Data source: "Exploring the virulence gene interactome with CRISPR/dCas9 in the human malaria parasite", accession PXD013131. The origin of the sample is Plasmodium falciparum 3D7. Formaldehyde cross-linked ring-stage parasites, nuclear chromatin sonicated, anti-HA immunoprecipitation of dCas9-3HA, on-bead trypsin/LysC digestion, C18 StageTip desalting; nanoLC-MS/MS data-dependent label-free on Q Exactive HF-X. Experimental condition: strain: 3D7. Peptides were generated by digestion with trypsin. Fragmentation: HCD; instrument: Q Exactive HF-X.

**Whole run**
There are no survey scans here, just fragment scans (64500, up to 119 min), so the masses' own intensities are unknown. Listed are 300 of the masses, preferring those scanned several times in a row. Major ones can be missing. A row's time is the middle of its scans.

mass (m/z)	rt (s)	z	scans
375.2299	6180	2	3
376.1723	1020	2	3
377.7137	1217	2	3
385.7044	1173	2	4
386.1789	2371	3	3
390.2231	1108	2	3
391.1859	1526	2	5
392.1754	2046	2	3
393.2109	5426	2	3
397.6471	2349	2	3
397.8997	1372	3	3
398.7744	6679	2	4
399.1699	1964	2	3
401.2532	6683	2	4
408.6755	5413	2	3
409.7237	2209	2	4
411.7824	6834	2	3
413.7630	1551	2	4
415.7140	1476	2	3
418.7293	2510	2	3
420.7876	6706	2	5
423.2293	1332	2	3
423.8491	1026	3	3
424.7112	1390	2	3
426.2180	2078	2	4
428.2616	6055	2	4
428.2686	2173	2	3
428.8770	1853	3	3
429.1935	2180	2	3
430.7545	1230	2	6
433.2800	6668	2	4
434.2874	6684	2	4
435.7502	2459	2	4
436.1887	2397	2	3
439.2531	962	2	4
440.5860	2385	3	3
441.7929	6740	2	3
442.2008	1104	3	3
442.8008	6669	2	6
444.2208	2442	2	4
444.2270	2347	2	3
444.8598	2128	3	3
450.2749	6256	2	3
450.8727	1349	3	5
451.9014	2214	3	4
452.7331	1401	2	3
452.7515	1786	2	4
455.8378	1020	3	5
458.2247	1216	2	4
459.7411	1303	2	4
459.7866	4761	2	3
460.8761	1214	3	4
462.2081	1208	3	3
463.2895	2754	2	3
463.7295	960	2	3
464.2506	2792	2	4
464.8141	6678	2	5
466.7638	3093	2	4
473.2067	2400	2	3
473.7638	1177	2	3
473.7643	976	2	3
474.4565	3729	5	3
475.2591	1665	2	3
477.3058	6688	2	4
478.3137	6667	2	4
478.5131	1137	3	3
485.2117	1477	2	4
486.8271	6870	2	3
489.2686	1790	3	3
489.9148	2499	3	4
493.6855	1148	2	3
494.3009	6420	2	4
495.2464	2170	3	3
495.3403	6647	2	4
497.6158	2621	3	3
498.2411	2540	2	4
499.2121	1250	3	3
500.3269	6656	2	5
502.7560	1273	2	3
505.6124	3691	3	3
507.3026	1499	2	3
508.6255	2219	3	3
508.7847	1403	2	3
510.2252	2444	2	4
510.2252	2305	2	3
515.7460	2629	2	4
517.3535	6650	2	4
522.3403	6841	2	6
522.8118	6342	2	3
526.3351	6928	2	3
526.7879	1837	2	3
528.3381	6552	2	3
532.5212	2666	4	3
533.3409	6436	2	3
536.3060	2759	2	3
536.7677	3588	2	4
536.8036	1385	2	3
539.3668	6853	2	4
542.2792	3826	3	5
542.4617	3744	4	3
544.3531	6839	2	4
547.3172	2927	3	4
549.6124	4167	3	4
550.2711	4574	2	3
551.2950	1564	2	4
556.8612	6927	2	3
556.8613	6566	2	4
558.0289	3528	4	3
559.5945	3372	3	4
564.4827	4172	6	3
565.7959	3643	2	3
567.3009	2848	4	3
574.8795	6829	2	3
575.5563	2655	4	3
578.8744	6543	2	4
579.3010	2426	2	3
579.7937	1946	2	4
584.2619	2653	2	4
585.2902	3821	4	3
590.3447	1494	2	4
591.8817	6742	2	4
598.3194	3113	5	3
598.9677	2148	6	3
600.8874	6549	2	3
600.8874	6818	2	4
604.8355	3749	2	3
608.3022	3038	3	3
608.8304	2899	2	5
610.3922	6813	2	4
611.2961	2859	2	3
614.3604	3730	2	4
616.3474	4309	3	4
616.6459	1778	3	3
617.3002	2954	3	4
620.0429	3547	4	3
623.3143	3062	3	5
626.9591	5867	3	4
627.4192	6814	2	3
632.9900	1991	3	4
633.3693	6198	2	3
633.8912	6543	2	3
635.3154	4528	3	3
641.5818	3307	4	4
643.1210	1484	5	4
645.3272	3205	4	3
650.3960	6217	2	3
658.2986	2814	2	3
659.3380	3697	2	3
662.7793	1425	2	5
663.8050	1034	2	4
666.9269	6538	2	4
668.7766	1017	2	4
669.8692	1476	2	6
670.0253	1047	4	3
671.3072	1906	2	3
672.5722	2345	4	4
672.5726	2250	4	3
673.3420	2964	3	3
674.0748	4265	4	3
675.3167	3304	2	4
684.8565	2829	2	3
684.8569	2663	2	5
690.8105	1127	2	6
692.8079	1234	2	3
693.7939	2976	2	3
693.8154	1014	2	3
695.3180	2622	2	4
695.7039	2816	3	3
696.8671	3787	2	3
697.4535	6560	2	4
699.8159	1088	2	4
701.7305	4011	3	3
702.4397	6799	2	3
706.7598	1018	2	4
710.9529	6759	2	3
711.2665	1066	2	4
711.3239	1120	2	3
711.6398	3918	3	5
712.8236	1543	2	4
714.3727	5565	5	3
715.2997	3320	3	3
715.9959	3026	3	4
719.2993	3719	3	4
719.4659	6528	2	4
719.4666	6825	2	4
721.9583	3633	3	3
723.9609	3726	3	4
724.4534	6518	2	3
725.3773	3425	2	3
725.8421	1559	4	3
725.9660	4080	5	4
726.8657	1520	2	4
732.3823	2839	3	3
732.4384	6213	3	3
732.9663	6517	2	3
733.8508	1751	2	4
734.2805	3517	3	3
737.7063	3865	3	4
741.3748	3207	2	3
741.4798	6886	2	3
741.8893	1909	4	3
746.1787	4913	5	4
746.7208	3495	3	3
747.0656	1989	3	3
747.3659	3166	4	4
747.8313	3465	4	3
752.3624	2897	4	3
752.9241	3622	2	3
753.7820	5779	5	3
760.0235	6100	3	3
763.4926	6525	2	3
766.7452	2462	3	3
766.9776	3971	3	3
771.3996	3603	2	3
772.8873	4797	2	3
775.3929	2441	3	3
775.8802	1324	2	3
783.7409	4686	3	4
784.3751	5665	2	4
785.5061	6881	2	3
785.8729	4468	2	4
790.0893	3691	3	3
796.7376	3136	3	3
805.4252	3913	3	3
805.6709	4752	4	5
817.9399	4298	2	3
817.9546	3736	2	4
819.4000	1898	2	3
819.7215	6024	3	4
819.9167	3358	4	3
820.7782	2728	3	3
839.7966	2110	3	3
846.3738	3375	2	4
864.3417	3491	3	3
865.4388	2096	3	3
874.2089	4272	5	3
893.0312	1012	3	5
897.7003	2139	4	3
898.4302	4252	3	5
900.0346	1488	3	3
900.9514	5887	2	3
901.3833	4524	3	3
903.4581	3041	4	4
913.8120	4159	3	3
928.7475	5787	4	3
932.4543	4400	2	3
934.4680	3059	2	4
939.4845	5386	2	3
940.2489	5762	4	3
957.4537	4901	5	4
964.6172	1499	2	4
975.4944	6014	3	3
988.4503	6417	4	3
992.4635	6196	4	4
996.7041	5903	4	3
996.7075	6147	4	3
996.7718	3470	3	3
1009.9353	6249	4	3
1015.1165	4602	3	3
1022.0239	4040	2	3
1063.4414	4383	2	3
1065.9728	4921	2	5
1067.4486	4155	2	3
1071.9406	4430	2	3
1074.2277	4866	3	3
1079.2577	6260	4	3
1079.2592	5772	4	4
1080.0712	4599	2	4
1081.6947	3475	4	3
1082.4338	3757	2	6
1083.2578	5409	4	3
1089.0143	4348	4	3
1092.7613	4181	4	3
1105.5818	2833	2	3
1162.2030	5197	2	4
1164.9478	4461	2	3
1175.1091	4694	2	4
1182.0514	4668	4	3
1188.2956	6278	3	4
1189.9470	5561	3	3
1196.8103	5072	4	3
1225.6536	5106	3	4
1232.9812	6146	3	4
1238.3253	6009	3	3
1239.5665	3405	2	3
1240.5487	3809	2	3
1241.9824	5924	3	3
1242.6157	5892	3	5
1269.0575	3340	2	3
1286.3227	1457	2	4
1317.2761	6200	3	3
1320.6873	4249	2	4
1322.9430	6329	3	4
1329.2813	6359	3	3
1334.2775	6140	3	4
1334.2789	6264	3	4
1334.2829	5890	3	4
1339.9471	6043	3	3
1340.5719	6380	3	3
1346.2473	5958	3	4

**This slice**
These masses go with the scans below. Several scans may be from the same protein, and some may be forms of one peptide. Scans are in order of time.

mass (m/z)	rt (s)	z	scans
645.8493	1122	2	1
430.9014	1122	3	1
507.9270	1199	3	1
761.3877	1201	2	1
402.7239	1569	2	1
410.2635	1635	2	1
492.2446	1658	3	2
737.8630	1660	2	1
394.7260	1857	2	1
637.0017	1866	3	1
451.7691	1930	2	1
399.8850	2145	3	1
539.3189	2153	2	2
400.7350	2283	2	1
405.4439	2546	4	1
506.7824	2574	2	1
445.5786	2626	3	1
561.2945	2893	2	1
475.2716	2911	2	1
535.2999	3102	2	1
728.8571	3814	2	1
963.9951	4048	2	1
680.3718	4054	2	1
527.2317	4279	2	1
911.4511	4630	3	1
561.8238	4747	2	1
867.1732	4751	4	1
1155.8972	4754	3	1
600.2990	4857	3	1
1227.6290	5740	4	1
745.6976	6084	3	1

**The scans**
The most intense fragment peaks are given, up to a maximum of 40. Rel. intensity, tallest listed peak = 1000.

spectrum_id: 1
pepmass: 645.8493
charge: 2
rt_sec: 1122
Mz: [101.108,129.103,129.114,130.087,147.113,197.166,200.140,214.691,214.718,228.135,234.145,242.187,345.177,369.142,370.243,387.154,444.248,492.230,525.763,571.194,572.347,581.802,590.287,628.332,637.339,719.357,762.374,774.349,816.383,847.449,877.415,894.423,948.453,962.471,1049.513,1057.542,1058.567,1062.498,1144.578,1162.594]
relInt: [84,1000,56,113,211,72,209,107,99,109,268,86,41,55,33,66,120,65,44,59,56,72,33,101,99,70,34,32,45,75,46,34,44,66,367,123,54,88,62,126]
Peak labels:
147.113 → y1+ +K
234.145 → y2+ +S
492.230 → y4+ +EE
719.357 → y6+ +VQ
847.449 → y7+ +K
962.471 → y8+ +D
1049.513 → y9+ +S
1162.594 → y10+ +L
581.802 → y10++
242.187 → b2+ +KL
444.248 → b4+ +SD
572.347 → b5+ +K
1057.542 → b9+
1144.578 → b10+ +S
129.103 → y1-H2O+
130.087 → y1-NH3+
345.177 → y3-H2O+
101.108 → a1+
637.339 → p-NH3++
200.140 → internal VQ-CO
228.135 → internal VQ
369.142 → internal QEE-H2O
387.154 → internal QEE
Leading candidate: KLSDKVQEESK, probability 99%

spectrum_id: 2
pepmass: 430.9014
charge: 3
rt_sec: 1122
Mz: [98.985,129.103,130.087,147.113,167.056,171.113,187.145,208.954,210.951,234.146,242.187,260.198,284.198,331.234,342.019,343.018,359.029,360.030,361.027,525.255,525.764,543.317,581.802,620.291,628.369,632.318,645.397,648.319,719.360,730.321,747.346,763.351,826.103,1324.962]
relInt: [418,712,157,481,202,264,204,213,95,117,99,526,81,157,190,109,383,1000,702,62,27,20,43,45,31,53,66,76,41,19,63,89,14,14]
Same neutral mass as scan 1, at another charge and at about the same time. Recurring here: scan 1's b2+, y1+, y2+, y6+ and y10++.
Peak labels:
147.113 → y1+ +K
234.146 → y2+ +S
620.291 → y5+ +QEE
719.360 → y6+ +V
525.255 → y9++ +SDK
581.802 → y10++ +L
242.187 → b2+ +KL
129.103 → y1-H2O+
130.087 → y1-NH3+
Leading candidate: KLSDKVQEESK, probability 99%

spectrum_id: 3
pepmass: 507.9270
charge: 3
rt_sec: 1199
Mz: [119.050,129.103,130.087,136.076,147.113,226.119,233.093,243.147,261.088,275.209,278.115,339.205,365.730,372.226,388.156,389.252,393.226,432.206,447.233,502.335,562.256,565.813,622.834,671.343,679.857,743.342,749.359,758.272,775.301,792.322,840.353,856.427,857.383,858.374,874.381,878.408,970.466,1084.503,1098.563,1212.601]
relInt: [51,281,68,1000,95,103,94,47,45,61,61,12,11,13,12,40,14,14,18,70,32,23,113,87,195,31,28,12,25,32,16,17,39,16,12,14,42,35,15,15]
Peak labels:
147.113 → y1+ +K
275.209 → y2+ +K
389.252 → y3+ +N
502.335 → y4+ +L
365.730 → y6++ +VE
565.813 → y9++ +ERD
622.834 → y10++ +N
679.857 → y11++ +N
278.115 → b2+ +YN
792.322 → b6+
129.103 → y1-H2O+
130.087 → y1-NH3+
372.226 → y3-NH3+
671.343 → y11-NH3++
261.088 → b2-NH3+
775.301 → b6-NH3+
388.156 → b6-NH3++
243.147 → internal NK
136.076 → immonium Y
Leading candidate: YNNERDVELNKK, probability 99%

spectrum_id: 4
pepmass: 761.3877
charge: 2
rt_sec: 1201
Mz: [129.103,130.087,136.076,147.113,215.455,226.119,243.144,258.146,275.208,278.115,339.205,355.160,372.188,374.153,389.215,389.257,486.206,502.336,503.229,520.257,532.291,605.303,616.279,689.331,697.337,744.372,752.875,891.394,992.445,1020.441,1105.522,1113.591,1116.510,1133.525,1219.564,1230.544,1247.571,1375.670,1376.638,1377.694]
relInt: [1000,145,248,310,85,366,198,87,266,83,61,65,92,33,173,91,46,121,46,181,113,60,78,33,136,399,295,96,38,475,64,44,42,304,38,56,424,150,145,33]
Same neutral mass as scan 3, in a different charge state and at about the same time. Shared peaks include that scan's b2+, y1+, y2+ and y4+.
Peak labels:
147.113 → y1+ +K
275.208 → y2+ +K
502.336 → y4+ +LN
278.115 → b2+ +YN
891.394 → b7+
1020.441 → b8+ +E
1133.525 → b9+ +L
1247.571 → b10+ +N
1375.670 → b11+ +K
129.103 → y1-H2O+
130.087 → y1-NH3+
1113.591 → y9-NH3+
1230.544 → b10-NH3+
992.445 → a8+
752.875 → p-NH3++
243.144 → internal NK
136.076 → immonium Y
Leading candidate: YNNERDVELNKK, probability 99%

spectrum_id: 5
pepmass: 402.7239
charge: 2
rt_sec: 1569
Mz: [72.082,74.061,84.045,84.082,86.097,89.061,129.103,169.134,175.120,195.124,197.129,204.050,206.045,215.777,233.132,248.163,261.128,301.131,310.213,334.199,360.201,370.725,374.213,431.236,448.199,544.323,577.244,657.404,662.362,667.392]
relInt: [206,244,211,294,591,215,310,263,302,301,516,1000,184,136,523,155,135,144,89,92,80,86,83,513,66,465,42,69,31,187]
Peak labels:
175.120 → y1+ +R
360.201 → y3+ +AN
431.236 → y4+ +A
544.323 → y5+ +I
657.404 → y6+ +L
261.128 → b2+ +M[+15.9949]L
374.213 → b3+ +I
197.129 → b2-CH4SO+
310.213 → b3-CH4SO+
233.132 → a2+
370.725 → p-CH4SO++
86.097 → immonium L/I
Leading candidate: M[+15.9949]LIAANR, probability 99%

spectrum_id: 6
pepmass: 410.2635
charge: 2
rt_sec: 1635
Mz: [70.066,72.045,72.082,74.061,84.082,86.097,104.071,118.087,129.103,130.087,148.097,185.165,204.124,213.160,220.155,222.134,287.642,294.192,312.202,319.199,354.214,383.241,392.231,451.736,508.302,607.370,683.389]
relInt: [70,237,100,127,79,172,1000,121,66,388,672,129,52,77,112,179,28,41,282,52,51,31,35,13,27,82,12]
Peak labels:
508.302 → y4+
607.370 → y5+ +V
213.160 → b2+ +VI
185.165 → a2+
70.066 → immonium P
72.082 → immonium V
86.097 → immonium L/I
Leading candidate: VIVVPHR, probability 90%

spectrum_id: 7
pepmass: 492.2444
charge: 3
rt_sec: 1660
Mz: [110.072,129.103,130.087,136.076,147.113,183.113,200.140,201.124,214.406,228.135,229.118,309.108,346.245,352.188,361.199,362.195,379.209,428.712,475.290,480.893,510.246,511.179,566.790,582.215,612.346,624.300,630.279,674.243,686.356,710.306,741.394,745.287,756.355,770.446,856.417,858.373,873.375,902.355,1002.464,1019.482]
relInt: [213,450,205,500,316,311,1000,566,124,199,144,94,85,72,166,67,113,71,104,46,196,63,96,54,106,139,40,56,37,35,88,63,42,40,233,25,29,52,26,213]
Peak labels:
147.113 → y1+ +K
346.245 → y3+ +AK
475.290 → y4+ +E
612.346 → y5+ +H
741.394 → y6+ +E
856.417 → y7+ +D
428.712 → y7++
1019.482 → y8+ +Y
510.246 → y8++
566.790 → y9++ +L
624.300 → y10++ +D
228.135 → b2+ +NL
129.103 → y1-H2O+
130.087 → y1-NH3+
362.195 → y6-H2O++
1002.464 → y8-NH3+
200.140 → a2+
201.124 → internal LD-CO
229.118 → internal LD
511.179 → internal DEHE
110.072 → immonium H
136.076 → immonium Y
Leading candidate: NLDLYDEHEAKK, probability 99%

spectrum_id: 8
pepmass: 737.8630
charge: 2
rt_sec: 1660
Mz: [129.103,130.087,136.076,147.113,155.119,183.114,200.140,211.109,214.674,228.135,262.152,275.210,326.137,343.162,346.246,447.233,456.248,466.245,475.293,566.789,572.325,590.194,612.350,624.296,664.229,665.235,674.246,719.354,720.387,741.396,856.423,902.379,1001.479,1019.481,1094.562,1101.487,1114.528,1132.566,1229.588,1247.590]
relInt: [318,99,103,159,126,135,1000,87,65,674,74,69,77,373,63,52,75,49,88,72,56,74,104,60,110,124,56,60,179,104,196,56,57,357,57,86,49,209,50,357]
The same neutral mass as scan 7, at another charge and at about the same time. Shared peaks include scan 7's y3+, y4+, y5+, y6+, y7+, y8+, y9++ and y10++.
Peak labels:
147.113 → y1+ +K
275.210 → y2+ +K
346.246 → y3+ +A
475.293 → y4+ +E
612.350 → y5+ +H
741.396 → y6+ +E
856.423 → y7+ +D
1019.481 → y8+ +Y
1132.566 → y9+ +L
566.789 → y9++
1247.590 → y10+ +D
624.296 → y10++
228.135 → b2+ +NL
343.162 → b3+ +D
456.248 → b4+ +L
129.103 → y1-H2O+
130.087 → y1-NH3+
1001.479 → y8-H2O+
1229.588 → y10-H2O+
211.109 → b2-NH3+
326.137 → b3-NH3+
200.140 → a2+
466.245 → internal HEAK
136.076 → immonium Y
Leading candidate: NLDLYDEHEAKK, probability 99%

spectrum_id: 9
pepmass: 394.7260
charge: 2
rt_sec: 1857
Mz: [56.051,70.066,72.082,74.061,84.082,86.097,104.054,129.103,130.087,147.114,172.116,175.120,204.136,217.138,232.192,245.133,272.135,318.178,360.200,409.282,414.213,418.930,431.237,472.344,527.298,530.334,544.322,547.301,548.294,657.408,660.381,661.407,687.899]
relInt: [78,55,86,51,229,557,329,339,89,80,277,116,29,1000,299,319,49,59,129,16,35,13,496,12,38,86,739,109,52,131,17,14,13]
Relative to scan 5, this peptide measures about 16.00 Da lighter. Recurring here: scan 5's y1+, y3+, y4+, y5+ and y6+. Shifted by that mass: scan 5's b2+ to 245.133.
Peak labels:
175.120 → y1+ +R
360.200 → y3+ +AN
431.237 → y4+ +A
544.322 → y5+ +I
657.408 → y6+ +L
245.133 → b2+ +ML
272.135 → y2-NH3+
414.213 → y4-NH3+
527.298 → y5-NH3+
217.138 → a2+
86.097 → immonium L/I
104.054 → immonium M
Leading candidate: MLIAANR, probability 98%

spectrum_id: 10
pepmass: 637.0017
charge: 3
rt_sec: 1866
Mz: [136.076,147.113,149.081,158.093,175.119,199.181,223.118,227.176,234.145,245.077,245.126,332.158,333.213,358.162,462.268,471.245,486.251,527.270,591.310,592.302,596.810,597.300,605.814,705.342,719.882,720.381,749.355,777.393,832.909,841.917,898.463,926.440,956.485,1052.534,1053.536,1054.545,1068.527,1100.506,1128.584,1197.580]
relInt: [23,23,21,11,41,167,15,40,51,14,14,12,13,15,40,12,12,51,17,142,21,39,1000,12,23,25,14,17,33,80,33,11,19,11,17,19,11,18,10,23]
Peak labels:
147.113 → y1+ +K
234.145 → y2+ +S
333.213 → y3+ +V
1068.527 → y9+
1197.580 → y10+ +E
719.882 → y12++ +IK
777.393 → y13++ +D
841.917 → y14++ +E
898.463 → y15++ +I
227.176 → b2+ +II
471.245 → b4+ +ED
832.909 → y14-H2O++
199.181 → a2+
358.162 → internal IED
136.076 → immonium Y
720.381 → y12++ 13C
Leading candidate: IIEDIKEENKNSYVSK, probability 99%

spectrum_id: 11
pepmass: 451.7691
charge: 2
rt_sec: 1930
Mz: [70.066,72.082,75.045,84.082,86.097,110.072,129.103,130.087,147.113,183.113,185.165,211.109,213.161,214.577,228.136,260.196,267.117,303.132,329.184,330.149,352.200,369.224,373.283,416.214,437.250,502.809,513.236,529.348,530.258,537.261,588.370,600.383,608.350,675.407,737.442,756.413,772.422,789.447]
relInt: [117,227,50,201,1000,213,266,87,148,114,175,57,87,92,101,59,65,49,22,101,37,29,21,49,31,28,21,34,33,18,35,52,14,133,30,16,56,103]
Peak labels:
147.113 → y1+ +K
260.196 → y2+ +L
373.283 → y3+ +I
588.370 → y5+ +SQ
675.407 → y6+ +S
789.447 → y7+ +N
228.136 → b2+ +LN
530.258 → b5+ +SSQ
756.413 → b7+ +IL
129.103 → y1-H2O+
130.087 → y1-NH3+
772.422 → y7-NH3+
211.109 → b2-NH3+
513.236 → b5-NH3+
303.132 → internal SSQ
329.184 → internal SQI
416.214 → internal SSQI
84.082 → immonium K-NH3
86.097 → immonium L/I
Leading candidate: LNSSQILK, probability 99%

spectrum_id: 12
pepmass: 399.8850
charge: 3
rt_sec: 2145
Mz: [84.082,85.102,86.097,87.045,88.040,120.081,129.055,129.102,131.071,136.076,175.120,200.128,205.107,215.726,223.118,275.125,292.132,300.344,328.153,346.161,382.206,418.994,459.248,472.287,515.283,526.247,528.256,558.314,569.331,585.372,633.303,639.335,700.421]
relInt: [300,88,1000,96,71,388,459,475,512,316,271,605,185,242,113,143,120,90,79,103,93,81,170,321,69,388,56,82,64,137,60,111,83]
Peak labels:
175.120 → y1+ +R
526.247 → y4+ +GMY
639.335 → y5+ +L
275.125 → b2+ +HH
346.161 → b3+ +A
459.248 → b4+ +I
558.314 → b5+ +V
328.153 → b3-H2O+
86.097 → immonium L/I
136.076 → immonium Y
Leading candidate: HHAIVLGMYR isolated at M+1, probability 99%

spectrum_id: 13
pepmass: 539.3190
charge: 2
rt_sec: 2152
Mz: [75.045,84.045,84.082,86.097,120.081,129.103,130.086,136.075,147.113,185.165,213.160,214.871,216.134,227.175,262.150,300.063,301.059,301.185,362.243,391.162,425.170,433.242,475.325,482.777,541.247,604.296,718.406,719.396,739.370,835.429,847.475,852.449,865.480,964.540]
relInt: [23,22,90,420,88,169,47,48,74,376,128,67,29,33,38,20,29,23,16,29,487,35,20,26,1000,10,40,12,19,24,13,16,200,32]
Peak labels:
147.113 → y1+ +K
362.243 → y3+ +SK
475.325 → y4+ +L
718.406 → y6+ +QD
865.480 → y7+ +F
433.242 → y7++
964.540 → y8+ +V
482.777 → y8++
213.160 → b2+ +IV
129.103 → y1-H2O+
130.086 → y1-NH3+
847.475 → y7-H2O+
185.165 → a2+
216.134 → internal SK
391.162 → internal FQD
84.045 → immonium Q-NH3
84.082 → immonium K-NH3
86.097 → immonium L/I
120.081 → immonium F
Leading candidate: IVFQDLSKK, probability 99%

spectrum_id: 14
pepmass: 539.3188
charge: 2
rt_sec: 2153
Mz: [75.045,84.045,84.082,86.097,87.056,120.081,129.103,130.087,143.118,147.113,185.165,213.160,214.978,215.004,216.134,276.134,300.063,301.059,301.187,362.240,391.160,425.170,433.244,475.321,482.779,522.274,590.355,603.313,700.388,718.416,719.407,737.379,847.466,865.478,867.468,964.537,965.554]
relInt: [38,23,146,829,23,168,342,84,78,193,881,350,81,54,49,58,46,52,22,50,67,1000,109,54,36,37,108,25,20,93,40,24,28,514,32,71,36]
The same precursor as scan 13 and at about the same time. Shared peaks include scan 13's y1+, y3+, y4+, y6+, y7+, y7++, y8+ and y8++.
Peak labels:
147.113 → y1+ +K
362.240 → y3+ +SK
475.321 → y4+ +L
590.355 → y5+ +D
718.416 → y6+ +Q
865.478 → y7+ +F
433.244 → y7++
964.537 → y8+ +V
482.779 → y8++
213.160 → b2+ +IV
603.313 → b5+ +FQD
129.103 → y1-H2O+
130.087 → y1-NH3+
700.388 → y6-H2O+
847.466 → y7-H2O+
185.165 → a2+
216.134 → internal SK
276.134 → internal FQ
391.160 → internal FQD
84.045 → immonium Q-NH3
84.082 → immonium K-NH3
86.097 → immonium L/I
120.081 → immonium F
Leading candidate: IVFQDLSKK, probability 99%

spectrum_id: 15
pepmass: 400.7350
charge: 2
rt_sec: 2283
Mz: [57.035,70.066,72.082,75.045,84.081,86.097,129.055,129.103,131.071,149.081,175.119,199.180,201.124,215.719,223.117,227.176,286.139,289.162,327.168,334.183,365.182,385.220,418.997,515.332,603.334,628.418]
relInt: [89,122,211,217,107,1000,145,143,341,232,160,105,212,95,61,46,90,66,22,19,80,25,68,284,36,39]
Peak labels:
175.119 → y1+ +R
289.162 → y2+ +N
515.332 → y4+ +LL
628.418 → y5+ +I
286.139 → b3+ +GDI
385.220 → y3-NH3+
199.180 → internal IL-CO
227.176 → internal IL
86.097 → immonium L/I
Leading candidate: GDILLNR, probability 90%

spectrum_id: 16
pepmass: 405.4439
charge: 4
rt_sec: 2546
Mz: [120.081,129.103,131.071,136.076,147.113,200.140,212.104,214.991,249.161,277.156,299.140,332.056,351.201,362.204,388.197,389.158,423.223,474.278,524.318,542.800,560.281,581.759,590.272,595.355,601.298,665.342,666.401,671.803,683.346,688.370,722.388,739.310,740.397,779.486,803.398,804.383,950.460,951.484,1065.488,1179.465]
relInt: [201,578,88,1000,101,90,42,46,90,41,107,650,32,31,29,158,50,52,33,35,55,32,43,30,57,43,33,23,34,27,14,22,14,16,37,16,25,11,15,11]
Peak labels:
147.113 → y1+ +K
423.223 → y3+ +FE
560.281 → y4+ +H
688.370 → y5+ +K
803.398 → y6+ +D
950.460 → y7+ +F
1065.488 → y8+ +D
590.272 → y9++ +N
671.803 → y10++ +Y
277.156 → b2+ +LY
129.103 → y1-H2O+
581.759 → y9-NH3++
249.161 → a2+
120.081 → immonium F
136.076 → immonium Y
Leading candidate: LYYNDFDKHFEK, probability 99%

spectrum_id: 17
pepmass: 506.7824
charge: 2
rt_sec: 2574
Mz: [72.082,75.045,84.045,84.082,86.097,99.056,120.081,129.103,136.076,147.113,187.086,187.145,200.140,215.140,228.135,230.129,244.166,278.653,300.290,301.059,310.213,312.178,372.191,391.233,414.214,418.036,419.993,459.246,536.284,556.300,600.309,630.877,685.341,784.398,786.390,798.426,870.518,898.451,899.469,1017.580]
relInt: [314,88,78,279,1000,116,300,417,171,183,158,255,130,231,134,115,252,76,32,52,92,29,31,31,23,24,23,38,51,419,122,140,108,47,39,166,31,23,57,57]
Peak labels:
312.178 → y2+ +HR
459.246 → y3+ +F
556.300 → y4+ +P
278.653 → y4++
685.341 → y5+ +E
798.426 → y6+ +L
899.469 → y7+ +T
215.140 → b2+ +LT
310.213 → b3-H2O+
187.145 → a2+
84.045 → immonium E-H2O
86.097 → immonium L/I
120.081 → immonium F
Leading candidate: LTLEPFHR, probability 99%

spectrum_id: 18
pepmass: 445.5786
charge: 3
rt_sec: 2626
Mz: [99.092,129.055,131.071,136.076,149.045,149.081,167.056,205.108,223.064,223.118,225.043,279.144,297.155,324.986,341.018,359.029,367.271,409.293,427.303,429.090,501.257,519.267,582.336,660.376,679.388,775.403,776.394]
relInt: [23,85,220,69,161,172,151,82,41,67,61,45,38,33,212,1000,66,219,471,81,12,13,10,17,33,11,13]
Peak labels:
582.336 → y6+
679.388 → y7+ +P
136.076 → immonium Y
Leading candidate: YELHLPGLAHGK, probability 60%

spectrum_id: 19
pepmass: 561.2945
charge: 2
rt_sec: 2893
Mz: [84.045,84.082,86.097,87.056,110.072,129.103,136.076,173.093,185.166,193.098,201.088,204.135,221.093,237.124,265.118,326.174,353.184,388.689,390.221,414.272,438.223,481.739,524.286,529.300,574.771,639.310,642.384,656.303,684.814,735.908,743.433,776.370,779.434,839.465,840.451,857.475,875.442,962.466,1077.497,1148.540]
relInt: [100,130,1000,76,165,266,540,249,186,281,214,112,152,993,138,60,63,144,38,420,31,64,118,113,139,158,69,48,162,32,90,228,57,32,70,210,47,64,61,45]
Peak labels:
204.135 → y2+ +GK
414.272 → y4+ +PL
529.300 → y5+ +D
642.384 → y6+ +I
743.433 → y7+ +T
857.475 → y8+ +N
265.118 → b2+ +TY
129.103 → y1-H2O+
839.465 → y8-H2O+
840.451 → y8-NH3+
237.124 → a2+
326.174 → internal IDP
84.082 → immonium K-NH3
86.097 → immonium L/I
87.056 → immonium N
136.076 → immonium Y
Leading candidate: TYNTIDPLGK, probability 99%

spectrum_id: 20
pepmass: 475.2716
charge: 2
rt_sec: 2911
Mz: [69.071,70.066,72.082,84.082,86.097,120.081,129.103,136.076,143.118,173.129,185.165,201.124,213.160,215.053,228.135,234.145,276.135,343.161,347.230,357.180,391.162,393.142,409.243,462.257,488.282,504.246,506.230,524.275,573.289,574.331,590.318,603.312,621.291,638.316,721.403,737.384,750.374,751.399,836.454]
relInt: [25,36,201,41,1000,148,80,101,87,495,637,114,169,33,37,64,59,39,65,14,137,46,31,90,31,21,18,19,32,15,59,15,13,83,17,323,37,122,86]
Against scan 14, this peptide measures about 128.09 Da lighter. Recurring here: scan 14's b2+ and b5+. Shifted by that mass: scan 14's y3+ to 234.145 (y2+ here), y4+ to 347.230 (y3+ here), y5+ to 462.257 (y4+ here), y6+ to 590.318 (y5+ here), y7+ to 737.384 (y6+ here).
Peak labels:
234.145 → y2+ +SK
347.230 → y3+ +L
462.257 → y4+ +D
590.318 → y5+ +Q
737.384 → y6+ +F
836.454 → y7+ +V
213.160 → b2+ +IV
603.312 → b5+ +FQD
129.103 → y1-H2O+
573.289 → y5-NH3+
185.165 → a2+
173.129 → internal LS-CO
201.124 → internal LS
276.135 → internal FQ
357.180 → internal QDL
391.162 → internal FQD
504.246 → internal FQDL
72.082 → immonium V
84.082 → immonium K-NH3
86.097 → immonium L/I
120.081 → immonium F
Leading candidate: IVFQDLSK, probability 99%

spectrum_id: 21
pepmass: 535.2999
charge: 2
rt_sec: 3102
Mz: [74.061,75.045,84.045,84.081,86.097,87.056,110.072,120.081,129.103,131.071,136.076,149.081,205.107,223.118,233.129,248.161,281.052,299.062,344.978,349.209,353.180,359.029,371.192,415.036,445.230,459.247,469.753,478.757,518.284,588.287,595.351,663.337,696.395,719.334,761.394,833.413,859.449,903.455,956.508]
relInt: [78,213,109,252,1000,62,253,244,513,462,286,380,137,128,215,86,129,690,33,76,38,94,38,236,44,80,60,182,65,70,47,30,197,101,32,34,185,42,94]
Peak labels:
248.161 → y2+ +TK
349.209 → y3+ +T
595.351 → y5+ +FV
696.395 → y6+ +T
859.449 → y7+ +Y
956.508 → y8+ +P
478.757 → y8++
129.103 → y1-H2O+
469.753 → y8-H2O++
74.061 → immonium T
84.081 → immonium K-NH3
86.097 → immonium L/I
120.081 → immonium F
136.076 → immonium Y
Leading candidate: IPYTFVTTK, probability 99%
Another precursor seems to contribute: VGAGSDSDFHEEAIMEFHR [z=4] - y3+ 459.247, y4+ 588.287, y5+ 719.334, y7+ 903.455

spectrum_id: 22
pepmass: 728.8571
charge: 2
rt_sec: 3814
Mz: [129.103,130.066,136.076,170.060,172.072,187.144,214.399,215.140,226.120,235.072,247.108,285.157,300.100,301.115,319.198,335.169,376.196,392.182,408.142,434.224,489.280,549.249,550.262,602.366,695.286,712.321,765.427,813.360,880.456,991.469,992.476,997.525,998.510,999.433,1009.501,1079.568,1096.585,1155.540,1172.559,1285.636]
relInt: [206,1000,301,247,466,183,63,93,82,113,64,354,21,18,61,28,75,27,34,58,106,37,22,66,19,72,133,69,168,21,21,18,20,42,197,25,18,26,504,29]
Peak labels:
376.196 → y3+ +NSR
489.280 → y4+ +L
602.366 → y5+ +L
765.427 → y6+ +Y
880.456 → y7+ +D
1009.501 → y8+ +E
1172.559 → y9+ +Y
1285.636 → y10+ +I
172.072 → b2+ +NG
285.157 → b3+ +I
992.476 → y8-NH3+
1155.540 → y9-NH3+
392.182 → internal DYL
408.142 → internal YED
136.076 → immonium Y
Leading candidate: NGIYEDYLLNSR, probability 99%

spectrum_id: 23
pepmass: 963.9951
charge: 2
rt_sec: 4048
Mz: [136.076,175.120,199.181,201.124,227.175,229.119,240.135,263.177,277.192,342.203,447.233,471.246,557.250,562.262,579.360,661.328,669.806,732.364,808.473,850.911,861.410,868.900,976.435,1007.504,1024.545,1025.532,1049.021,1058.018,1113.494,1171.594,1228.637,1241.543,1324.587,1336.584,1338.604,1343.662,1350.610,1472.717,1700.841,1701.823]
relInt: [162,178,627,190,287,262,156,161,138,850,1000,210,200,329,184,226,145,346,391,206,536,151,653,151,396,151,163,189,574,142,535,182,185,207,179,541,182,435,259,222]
Peak labels:
579.360 → y4+
808.473 → y6+ +TQ
1024.545 → y8+ +TD
1171.594 → y9+ +F
1228.637 → y10+ +G
1343.662 → y11+ +D
1472.717 → y12+ +E
1700.841 → y14+ +DL
850.911 → y14++
227.175 → b2+ +LI
342.203 → b3+ +D
1007.504 → y8-NH3+
199.181 → a2+
201.124 → internal ID-CO
229.119 → internal ID
471.246 → internal IDLE
136.076 → immonium Y
Leading candidate: LIDLEDGFTDTQYIRK, probability 99%

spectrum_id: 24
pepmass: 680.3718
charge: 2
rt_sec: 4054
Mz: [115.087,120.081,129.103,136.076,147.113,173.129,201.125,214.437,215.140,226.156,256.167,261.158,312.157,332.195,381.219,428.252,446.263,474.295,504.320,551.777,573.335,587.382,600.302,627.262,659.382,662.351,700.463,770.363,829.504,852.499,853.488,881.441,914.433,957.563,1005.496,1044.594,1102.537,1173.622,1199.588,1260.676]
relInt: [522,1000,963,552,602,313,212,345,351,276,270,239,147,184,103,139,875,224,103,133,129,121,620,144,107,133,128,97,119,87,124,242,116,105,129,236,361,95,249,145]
Peak labels:
147.113 → y1+ +K
474.295 → y4+ +DLV
587.382 → y5+ +I
700.463 → y6+ +L
829.504 → y7+ +E
957.563 → y8+ +Q
1044.594 → y9+ +S
1173.622 → y10+ +E
1260.676 → y11+ +S
129.103 → y1-H2O+
Leading candidate: VSESQELIDLVK, probability 99%

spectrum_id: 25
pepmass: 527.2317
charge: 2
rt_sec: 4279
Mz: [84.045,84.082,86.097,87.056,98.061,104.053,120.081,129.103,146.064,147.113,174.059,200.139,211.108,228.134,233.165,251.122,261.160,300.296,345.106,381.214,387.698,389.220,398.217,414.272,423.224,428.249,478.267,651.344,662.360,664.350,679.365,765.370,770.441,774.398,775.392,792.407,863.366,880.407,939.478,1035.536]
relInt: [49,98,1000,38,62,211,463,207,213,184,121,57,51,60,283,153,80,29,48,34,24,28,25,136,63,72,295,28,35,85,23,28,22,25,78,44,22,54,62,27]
Peak labels:
147.113 → y1+ +K
423.224 → y3+ +FE
651.344 → y5+ +DI
880.407 → y7+ +DN
174.059 → b1+ +[+42.0106]-M
129.103 → y1-H2O+
146.064 → a1+
233.165 → internal IF-CO
261.160 → internal IF
345.106 → internal DND
84.045 → immonium E-H2O
84.082 → immonium K-NH3
86.097 → immonium L/I
87.056 → immonium N
104.053 → immonium M
120.081 → immonium F
Leading candidate: [+42.0106]-MDNDIFEK, probability 99%

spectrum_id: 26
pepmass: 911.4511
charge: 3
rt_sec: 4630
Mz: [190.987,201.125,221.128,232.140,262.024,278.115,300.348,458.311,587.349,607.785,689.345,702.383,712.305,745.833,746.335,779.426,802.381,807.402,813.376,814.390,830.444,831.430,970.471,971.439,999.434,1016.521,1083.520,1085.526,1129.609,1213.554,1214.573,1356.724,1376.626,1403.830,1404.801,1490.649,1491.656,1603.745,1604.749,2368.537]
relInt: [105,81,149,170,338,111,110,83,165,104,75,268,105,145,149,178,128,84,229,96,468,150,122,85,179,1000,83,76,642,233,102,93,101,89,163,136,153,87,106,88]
Peak labels:
232.140 → y2+ +GR
458.311 → y4+ +LL
587.349 → y5+ +E
702.383 → y6+ +D
830.444 → y7+ +Q
1016.521 → y8+ +W
1129.609 → y9+ +L
1356.724 → y11+ +NI
201.125 → b2+ +IS
807.402 → b7+
970.471 → b8+ +Y
1213.554 → b10+ +NE
1376.626 → b11+ +Y
1490.649 → b12+ +N
745.833 → b12++
1603.745 → b13+ +I
802.381 → b13++
278.115 → internal YN
746.335 → b12++ 13C
1491.656 → b12+ 13C
1604.749 → b13+ 13C
Leading candidate: ISQNNHIYNEYNILWQDELLGR, probability 99%

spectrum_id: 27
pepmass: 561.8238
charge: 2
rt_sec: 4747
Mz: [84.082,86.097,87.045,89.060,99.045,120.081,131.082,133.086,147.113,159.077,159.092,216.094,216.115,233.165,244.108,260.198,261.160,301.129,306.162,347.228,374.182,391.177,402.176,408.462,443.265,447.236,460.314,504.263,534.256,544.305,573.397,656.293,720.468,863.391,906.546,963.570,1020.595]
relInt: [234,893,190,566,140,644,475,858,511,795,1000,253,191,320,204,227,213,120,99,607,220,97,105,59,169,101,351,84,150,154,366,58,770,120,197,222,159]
Peak labels:
147.113 → y1+ +K
260.198 → y2+ +I
347.228 → y3+ +S
460.314 → y4+ +I
573.397 → y5+ +I
720.468 → y6+ +F
906.546 → y7+ +W
963.570 → y8+ +G
1020.595 → y9+ +G
159.077 → b2+ +TG
402.176 → b4+ +GW
131.082 → a2+
374.182 → a4+
216.115 → internal GW-CO
233.165 → internal FI-CO
244.108 → internal GW
261.160 → internal FI
301.129 → internal GGW
391.177 → internal GWF
504.263 → internal GWFI
84.082 → immonium K-NH3
86.097 → immonium L/I
120.081 → immonium F
159.092 → immonium W
Leading candidate: TGGWFIISIK isolated at M+1, probability 99%

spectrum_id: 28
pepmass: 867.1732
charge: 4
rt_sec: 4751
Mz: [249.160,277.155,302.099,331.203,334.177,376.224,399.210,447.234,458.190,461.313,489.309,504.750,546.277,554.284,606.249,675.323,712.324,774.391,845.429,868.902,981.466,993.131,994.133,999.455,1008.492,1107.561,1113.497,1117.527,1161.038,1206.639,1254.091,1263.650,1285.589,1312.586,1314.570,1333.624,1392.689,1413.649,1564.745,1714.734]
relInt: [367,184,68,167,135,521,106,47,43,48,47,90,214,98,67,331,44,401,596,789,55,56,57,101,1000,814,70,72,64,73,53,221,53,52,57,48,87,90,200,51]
Peak labels:
399.210 → y3+ +SHR
546.277 → y4+ +F
675.323 → y5+ +E
774.391 → y6+ +V
845.429 → y7+ +A
1008.492 → y8+ +Y
504.750 → y8++
1107.561 → y9+ +V
554.284 → y9++
1206.639 → y10+ +V
1263.650 → y11+ +G
1392.689 → y12+ +E
1564.745 → y14+ +GD
993.131 → y29+++
376.224 → b3+ +VLY
489.309 → b4+ +L
461.313 → a4+
249.160 → internal LY-CO
277.155 → internal LY
302.099 → internal GDE
334.177 → internal YLG
Leading candidate: VLYLGAANGTSVSHVSDMVGDEGVVYAVEFSHR, probability 90%

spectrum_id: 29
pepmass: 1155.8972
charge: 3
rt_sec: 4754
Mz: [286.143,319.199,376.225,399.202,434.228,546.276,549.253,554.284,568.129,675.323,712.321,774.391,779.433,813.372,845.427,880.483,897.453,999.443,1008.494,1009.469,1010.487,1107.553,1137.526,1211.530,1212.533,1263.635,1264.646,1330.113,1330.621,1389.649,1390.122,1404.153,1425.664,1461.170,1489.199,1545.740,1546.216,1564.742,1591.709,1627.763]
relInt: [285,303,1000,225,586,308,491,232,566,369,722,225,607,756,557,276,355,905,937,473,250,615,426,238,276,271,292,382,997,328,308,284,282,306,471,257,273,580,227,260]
The same neutral mass as scan 28, at another charge and at about the same time. The peaks in common include scan 28's y5+, y6+, y7+, y8+, y9+, y9++, y11+ and y14+.
Peak labels:
546.276 → y4+
675.323 → y5+ +E
774.391 → y6+ +V
845.427 → y7+ +A
1008.494 → y8+ +Y
1107.553 → y9+ +V
554.284 → y9++
1263.635 → y11+ +GV
1564.742 → y14+ +GDE
1389.649 → y26++
1489.199 → y29++ +GAA
1545.740 → y30++ +L
376.225 → b3+ +VLY
286.143 → internal EGV
1264.646 → y11+ 13C
Leading candidate: VLYLGAANGTSVSHVSDMVGDEGVVYAVEFSHR, probability 90%

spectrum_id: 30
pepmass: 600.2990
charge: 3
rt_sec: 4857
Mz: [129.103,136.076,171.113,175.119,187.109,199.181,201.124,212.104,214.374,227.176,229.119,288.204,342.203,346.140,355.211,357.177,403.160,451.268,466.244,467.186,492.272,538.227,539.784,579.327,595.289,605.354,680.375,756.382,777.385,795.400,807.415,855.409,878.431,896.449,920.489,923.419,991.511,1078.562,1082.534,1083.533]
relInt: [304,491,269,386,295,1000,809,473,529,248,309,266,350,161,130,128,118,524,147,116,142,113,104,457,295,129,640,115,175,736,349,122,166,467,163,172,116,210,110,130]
Against scan 23, this peptide measures about 128.10 Da lighter. Recurring here: that scan's b2+ and b3+. Shifted by that mass: scan 23's y4+ to 451.268 (y3+ here), y6+ to 680.375 (y5+ here), y8+ to 896.449 (y7+ here).
Peak labels:
175.119 → y1+ +R
288.204 → y2+ +I
451.268 → y3+ +Y
579.327 → y4+ +Q
680.375 → y5+ +T
795.400 → y6+ +D
896.449 → y7+ +T
227.176 → b2+ +LI
342.203 → b3+ +D
756.382 → b7+
777.385 → y6-H2O+
878.431 → y7-H2O+
1082.534 → y9-H2O+
199.181 → a2+
201.124 → internal ID-CO
229.119 → internal ID
136.076 → immonium Y
1083.533 → y9-H2O+ 13C
Leading candidate: LIDLEDGFTDTQYIR, probability 99%

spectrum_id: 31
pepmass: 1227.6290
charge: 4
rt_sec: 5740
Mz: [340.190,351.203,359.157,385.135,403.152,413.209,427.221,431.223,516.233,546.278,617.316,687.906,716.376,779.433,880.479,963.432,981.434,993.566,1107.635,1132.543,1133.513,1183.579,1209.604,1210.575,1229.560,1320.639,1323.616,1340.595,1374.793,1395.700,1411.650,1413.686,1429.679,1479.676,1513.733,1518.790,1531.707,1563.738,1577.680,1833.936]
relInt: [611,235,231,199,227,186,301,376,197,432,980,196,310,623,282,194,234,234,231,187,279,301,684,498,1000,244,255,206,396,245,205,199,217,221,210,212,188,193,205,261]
Peak labels: none
Leading candidate: unidentified

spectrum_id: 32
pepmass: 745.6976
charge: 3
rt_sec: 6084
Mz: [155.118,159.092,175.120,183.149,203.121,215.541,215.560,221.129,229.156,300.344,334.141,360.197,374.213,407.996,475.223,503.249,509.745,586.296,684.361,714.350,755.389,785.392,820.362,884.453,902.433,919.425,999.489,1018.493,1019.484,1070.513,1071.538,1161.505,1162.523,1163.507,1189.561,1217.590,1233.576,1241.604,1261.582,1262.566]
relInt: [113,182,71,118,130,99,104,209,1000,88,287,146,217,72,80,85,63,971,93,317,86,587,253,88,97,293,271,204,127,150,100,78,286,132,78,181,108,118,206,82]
Peak labels:
175.120 → y1+ +R
374.213 → y3+ +QA
586.296 → y5+ +PD
714.350 → y6+ +Q
785.392 → y7+ +A
884.453 → y8+ +V
999.489 → y9+ +D
1070.513 → y10+ +A
1217.590 → y11+ +F
360.197 → b3+ +M[+15.9949]LV
475.223 → b4+ +D
820.362 → b7+ +MVD
919.425 → b8+ +V
1018.493 → b9+ +V
334.141 → internal FAD
Leading candidate: M[+15.9949]LVDMVDVVFADVAQPDQAR, probability 98%

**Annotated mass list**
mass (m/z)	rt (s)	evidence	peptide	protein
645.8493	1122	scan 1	KLSDKVQEESK	Plasmodium RESA N-terminal domain-containing protein (Q8I207)
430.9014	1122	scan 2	KLSDKVQEESK	Plasmodium RESA N-terminal domain-containing protein (Q8I207)
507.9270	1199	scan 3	YNNERDVELNKK	Plasmodium RESA N-terminal domain-containing protein (Q8I207)
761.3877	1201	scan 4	YNNERDVELNKK	Plasmodium RESA N-terminal domain-containing protein (Q8I207)
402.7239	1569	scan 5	M[+15.9949]LIAANR	Plasmodium RESA N-terminal domain-containing protein (Q8I207)
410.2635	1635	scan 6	VIVVPHR	rRNA 2'-O-methyltransferase fibrillarin (Q8IM23)
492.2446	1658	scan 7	NLDLYDEHEAKK	Plasmodium RESA N-terminal domain-containing protein (Q8I207)
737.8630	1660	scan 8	NLDLYDEHEAKK	Plasmodium RESA N-terminal domain-containing protein (Q8I207)
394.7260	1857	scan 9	MLIAANR	Plasmodium RESA N-terminal domain-containing protein (Q8I207)
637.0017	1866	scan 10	IIEDIKEENKNSYVSK	60S ribosomal protein L7ae/L30e, putative (Q8I1P0)
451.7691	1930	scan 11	LNSSQILK	60S ribosomal protein L7ae/L30e, putative (Q8I1P0)
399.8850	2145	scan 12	HHAIVLGMYR isolated at M+1	rRNA 2'-O-methyltransferase fibrillarin (Q8IM23)
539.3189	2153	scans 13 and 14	IVFQDLSKK	Plasmodium RESA N-terminal domain-containing protein (Q8I207)
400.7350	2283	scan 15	GDILLNR	Plasmodium RESA N-terminal domain-containing protein (Q8I207)
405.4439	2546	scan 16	LYYNDFDKHFEK	Plasmodium RESA N-terminal domain-containing protein (Q8I207)
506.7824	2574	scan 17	LTLEPFHR	rRNA 2'-O-methyltransferase fibrillarin (Q8IM23)
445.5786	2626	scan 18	YELHLPGLAHGK (uncertain)	Plasmodium RESA N-terminal domain-containing protein (Q8I207), if the peptide is right
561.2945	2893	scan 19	TYNTIDPLGK	Uncharacterized protein (Q8IIU5)
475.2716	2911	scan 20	IVFQDLSK	Plasmodium RESA N-terminal domain-containing protein (Q8I207)
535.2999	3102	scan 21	IPYTFVTTK	60S ribosomal protein L7ae/L30e, putative (Q8I1P0)
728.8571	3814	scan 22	NGIYEDYLLNSR	WD repeat-containing protein (Q8IBJ8)
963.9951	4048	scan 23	LIDLEDGFTDTQYIRK	Plasmodium RESA N-terminal domain-containing protein (Q8I207)
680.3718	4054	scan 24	VSESQELIDLVK	ADA
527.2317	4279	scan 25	[+42.0106]-MDNDIFEK	26S proteasome regulatory subunit RPN8, putative (Q8I323)
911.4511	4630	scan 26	ISQNNHIYNEYNILWQDELLGR	WD repeat-containing protein, putative (Q8I5D0)
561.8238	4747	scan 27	TGGWFIISIK isolated at M+1	rRNA 2'-O-methyltransferase fibrillarin (Q8IM23)
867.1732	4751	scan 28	VLYLGAANGTSVSHVSDMVGDEGVVYAVEFSHR	rRNA 2'-O-methyltransferase fibrillarin (Q8IM23)
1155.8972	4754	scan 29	VLYLGAANGTSVSHVSDMVGDEGVVYAVEFSHR	rRNA 2'-O-methyltransferase fibrillarin (Q8IM23)
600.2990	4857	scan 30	LIDLEDGFTDTQYIR	Plasmodium RESA N-terminal domain-containing protein (Q8I207)
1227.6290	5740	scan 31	no label	-
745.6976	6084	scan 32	M[+15.9949]LVDMVDVVFADVAQPDQAR	rRNA 2'-O-methyltransferase fibrillarin (Q8IM23)

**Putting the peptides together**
- Scans 1, 2, 3, 4, 5, 7, 8, 9, 13, 14, 15, 16, 20, 23 and 30: 10 peptides of Plasmodium RESA N-terminal domain-containing protein (PF3D7_0401800, Q8I207). These scans cover residues 40-46, 356-367, 400-408, 426-453, 504-515, 534-540 and 545-555 of its 560 residues. Scan 18 may belong here too.
- Scans 6, 12, 17, 27, 28, 29 and 32: 6 peptides of rRNA 2'-O-methyltransferase fibrillarin (PF3D7_1407100, Q8IM23). These scans cover residues 90-96, 167-199, 229-248, 260-269 and 301-318 of its 318 residues.
- Scans 10, 11 and 21: 3 peptides of 60S ribosomal protein L7ae/L30e, putative (PF3D7_0419800, Q8I1P0). These scans cover residues 55-70, 96-103 and 164-172 of its 236 residues.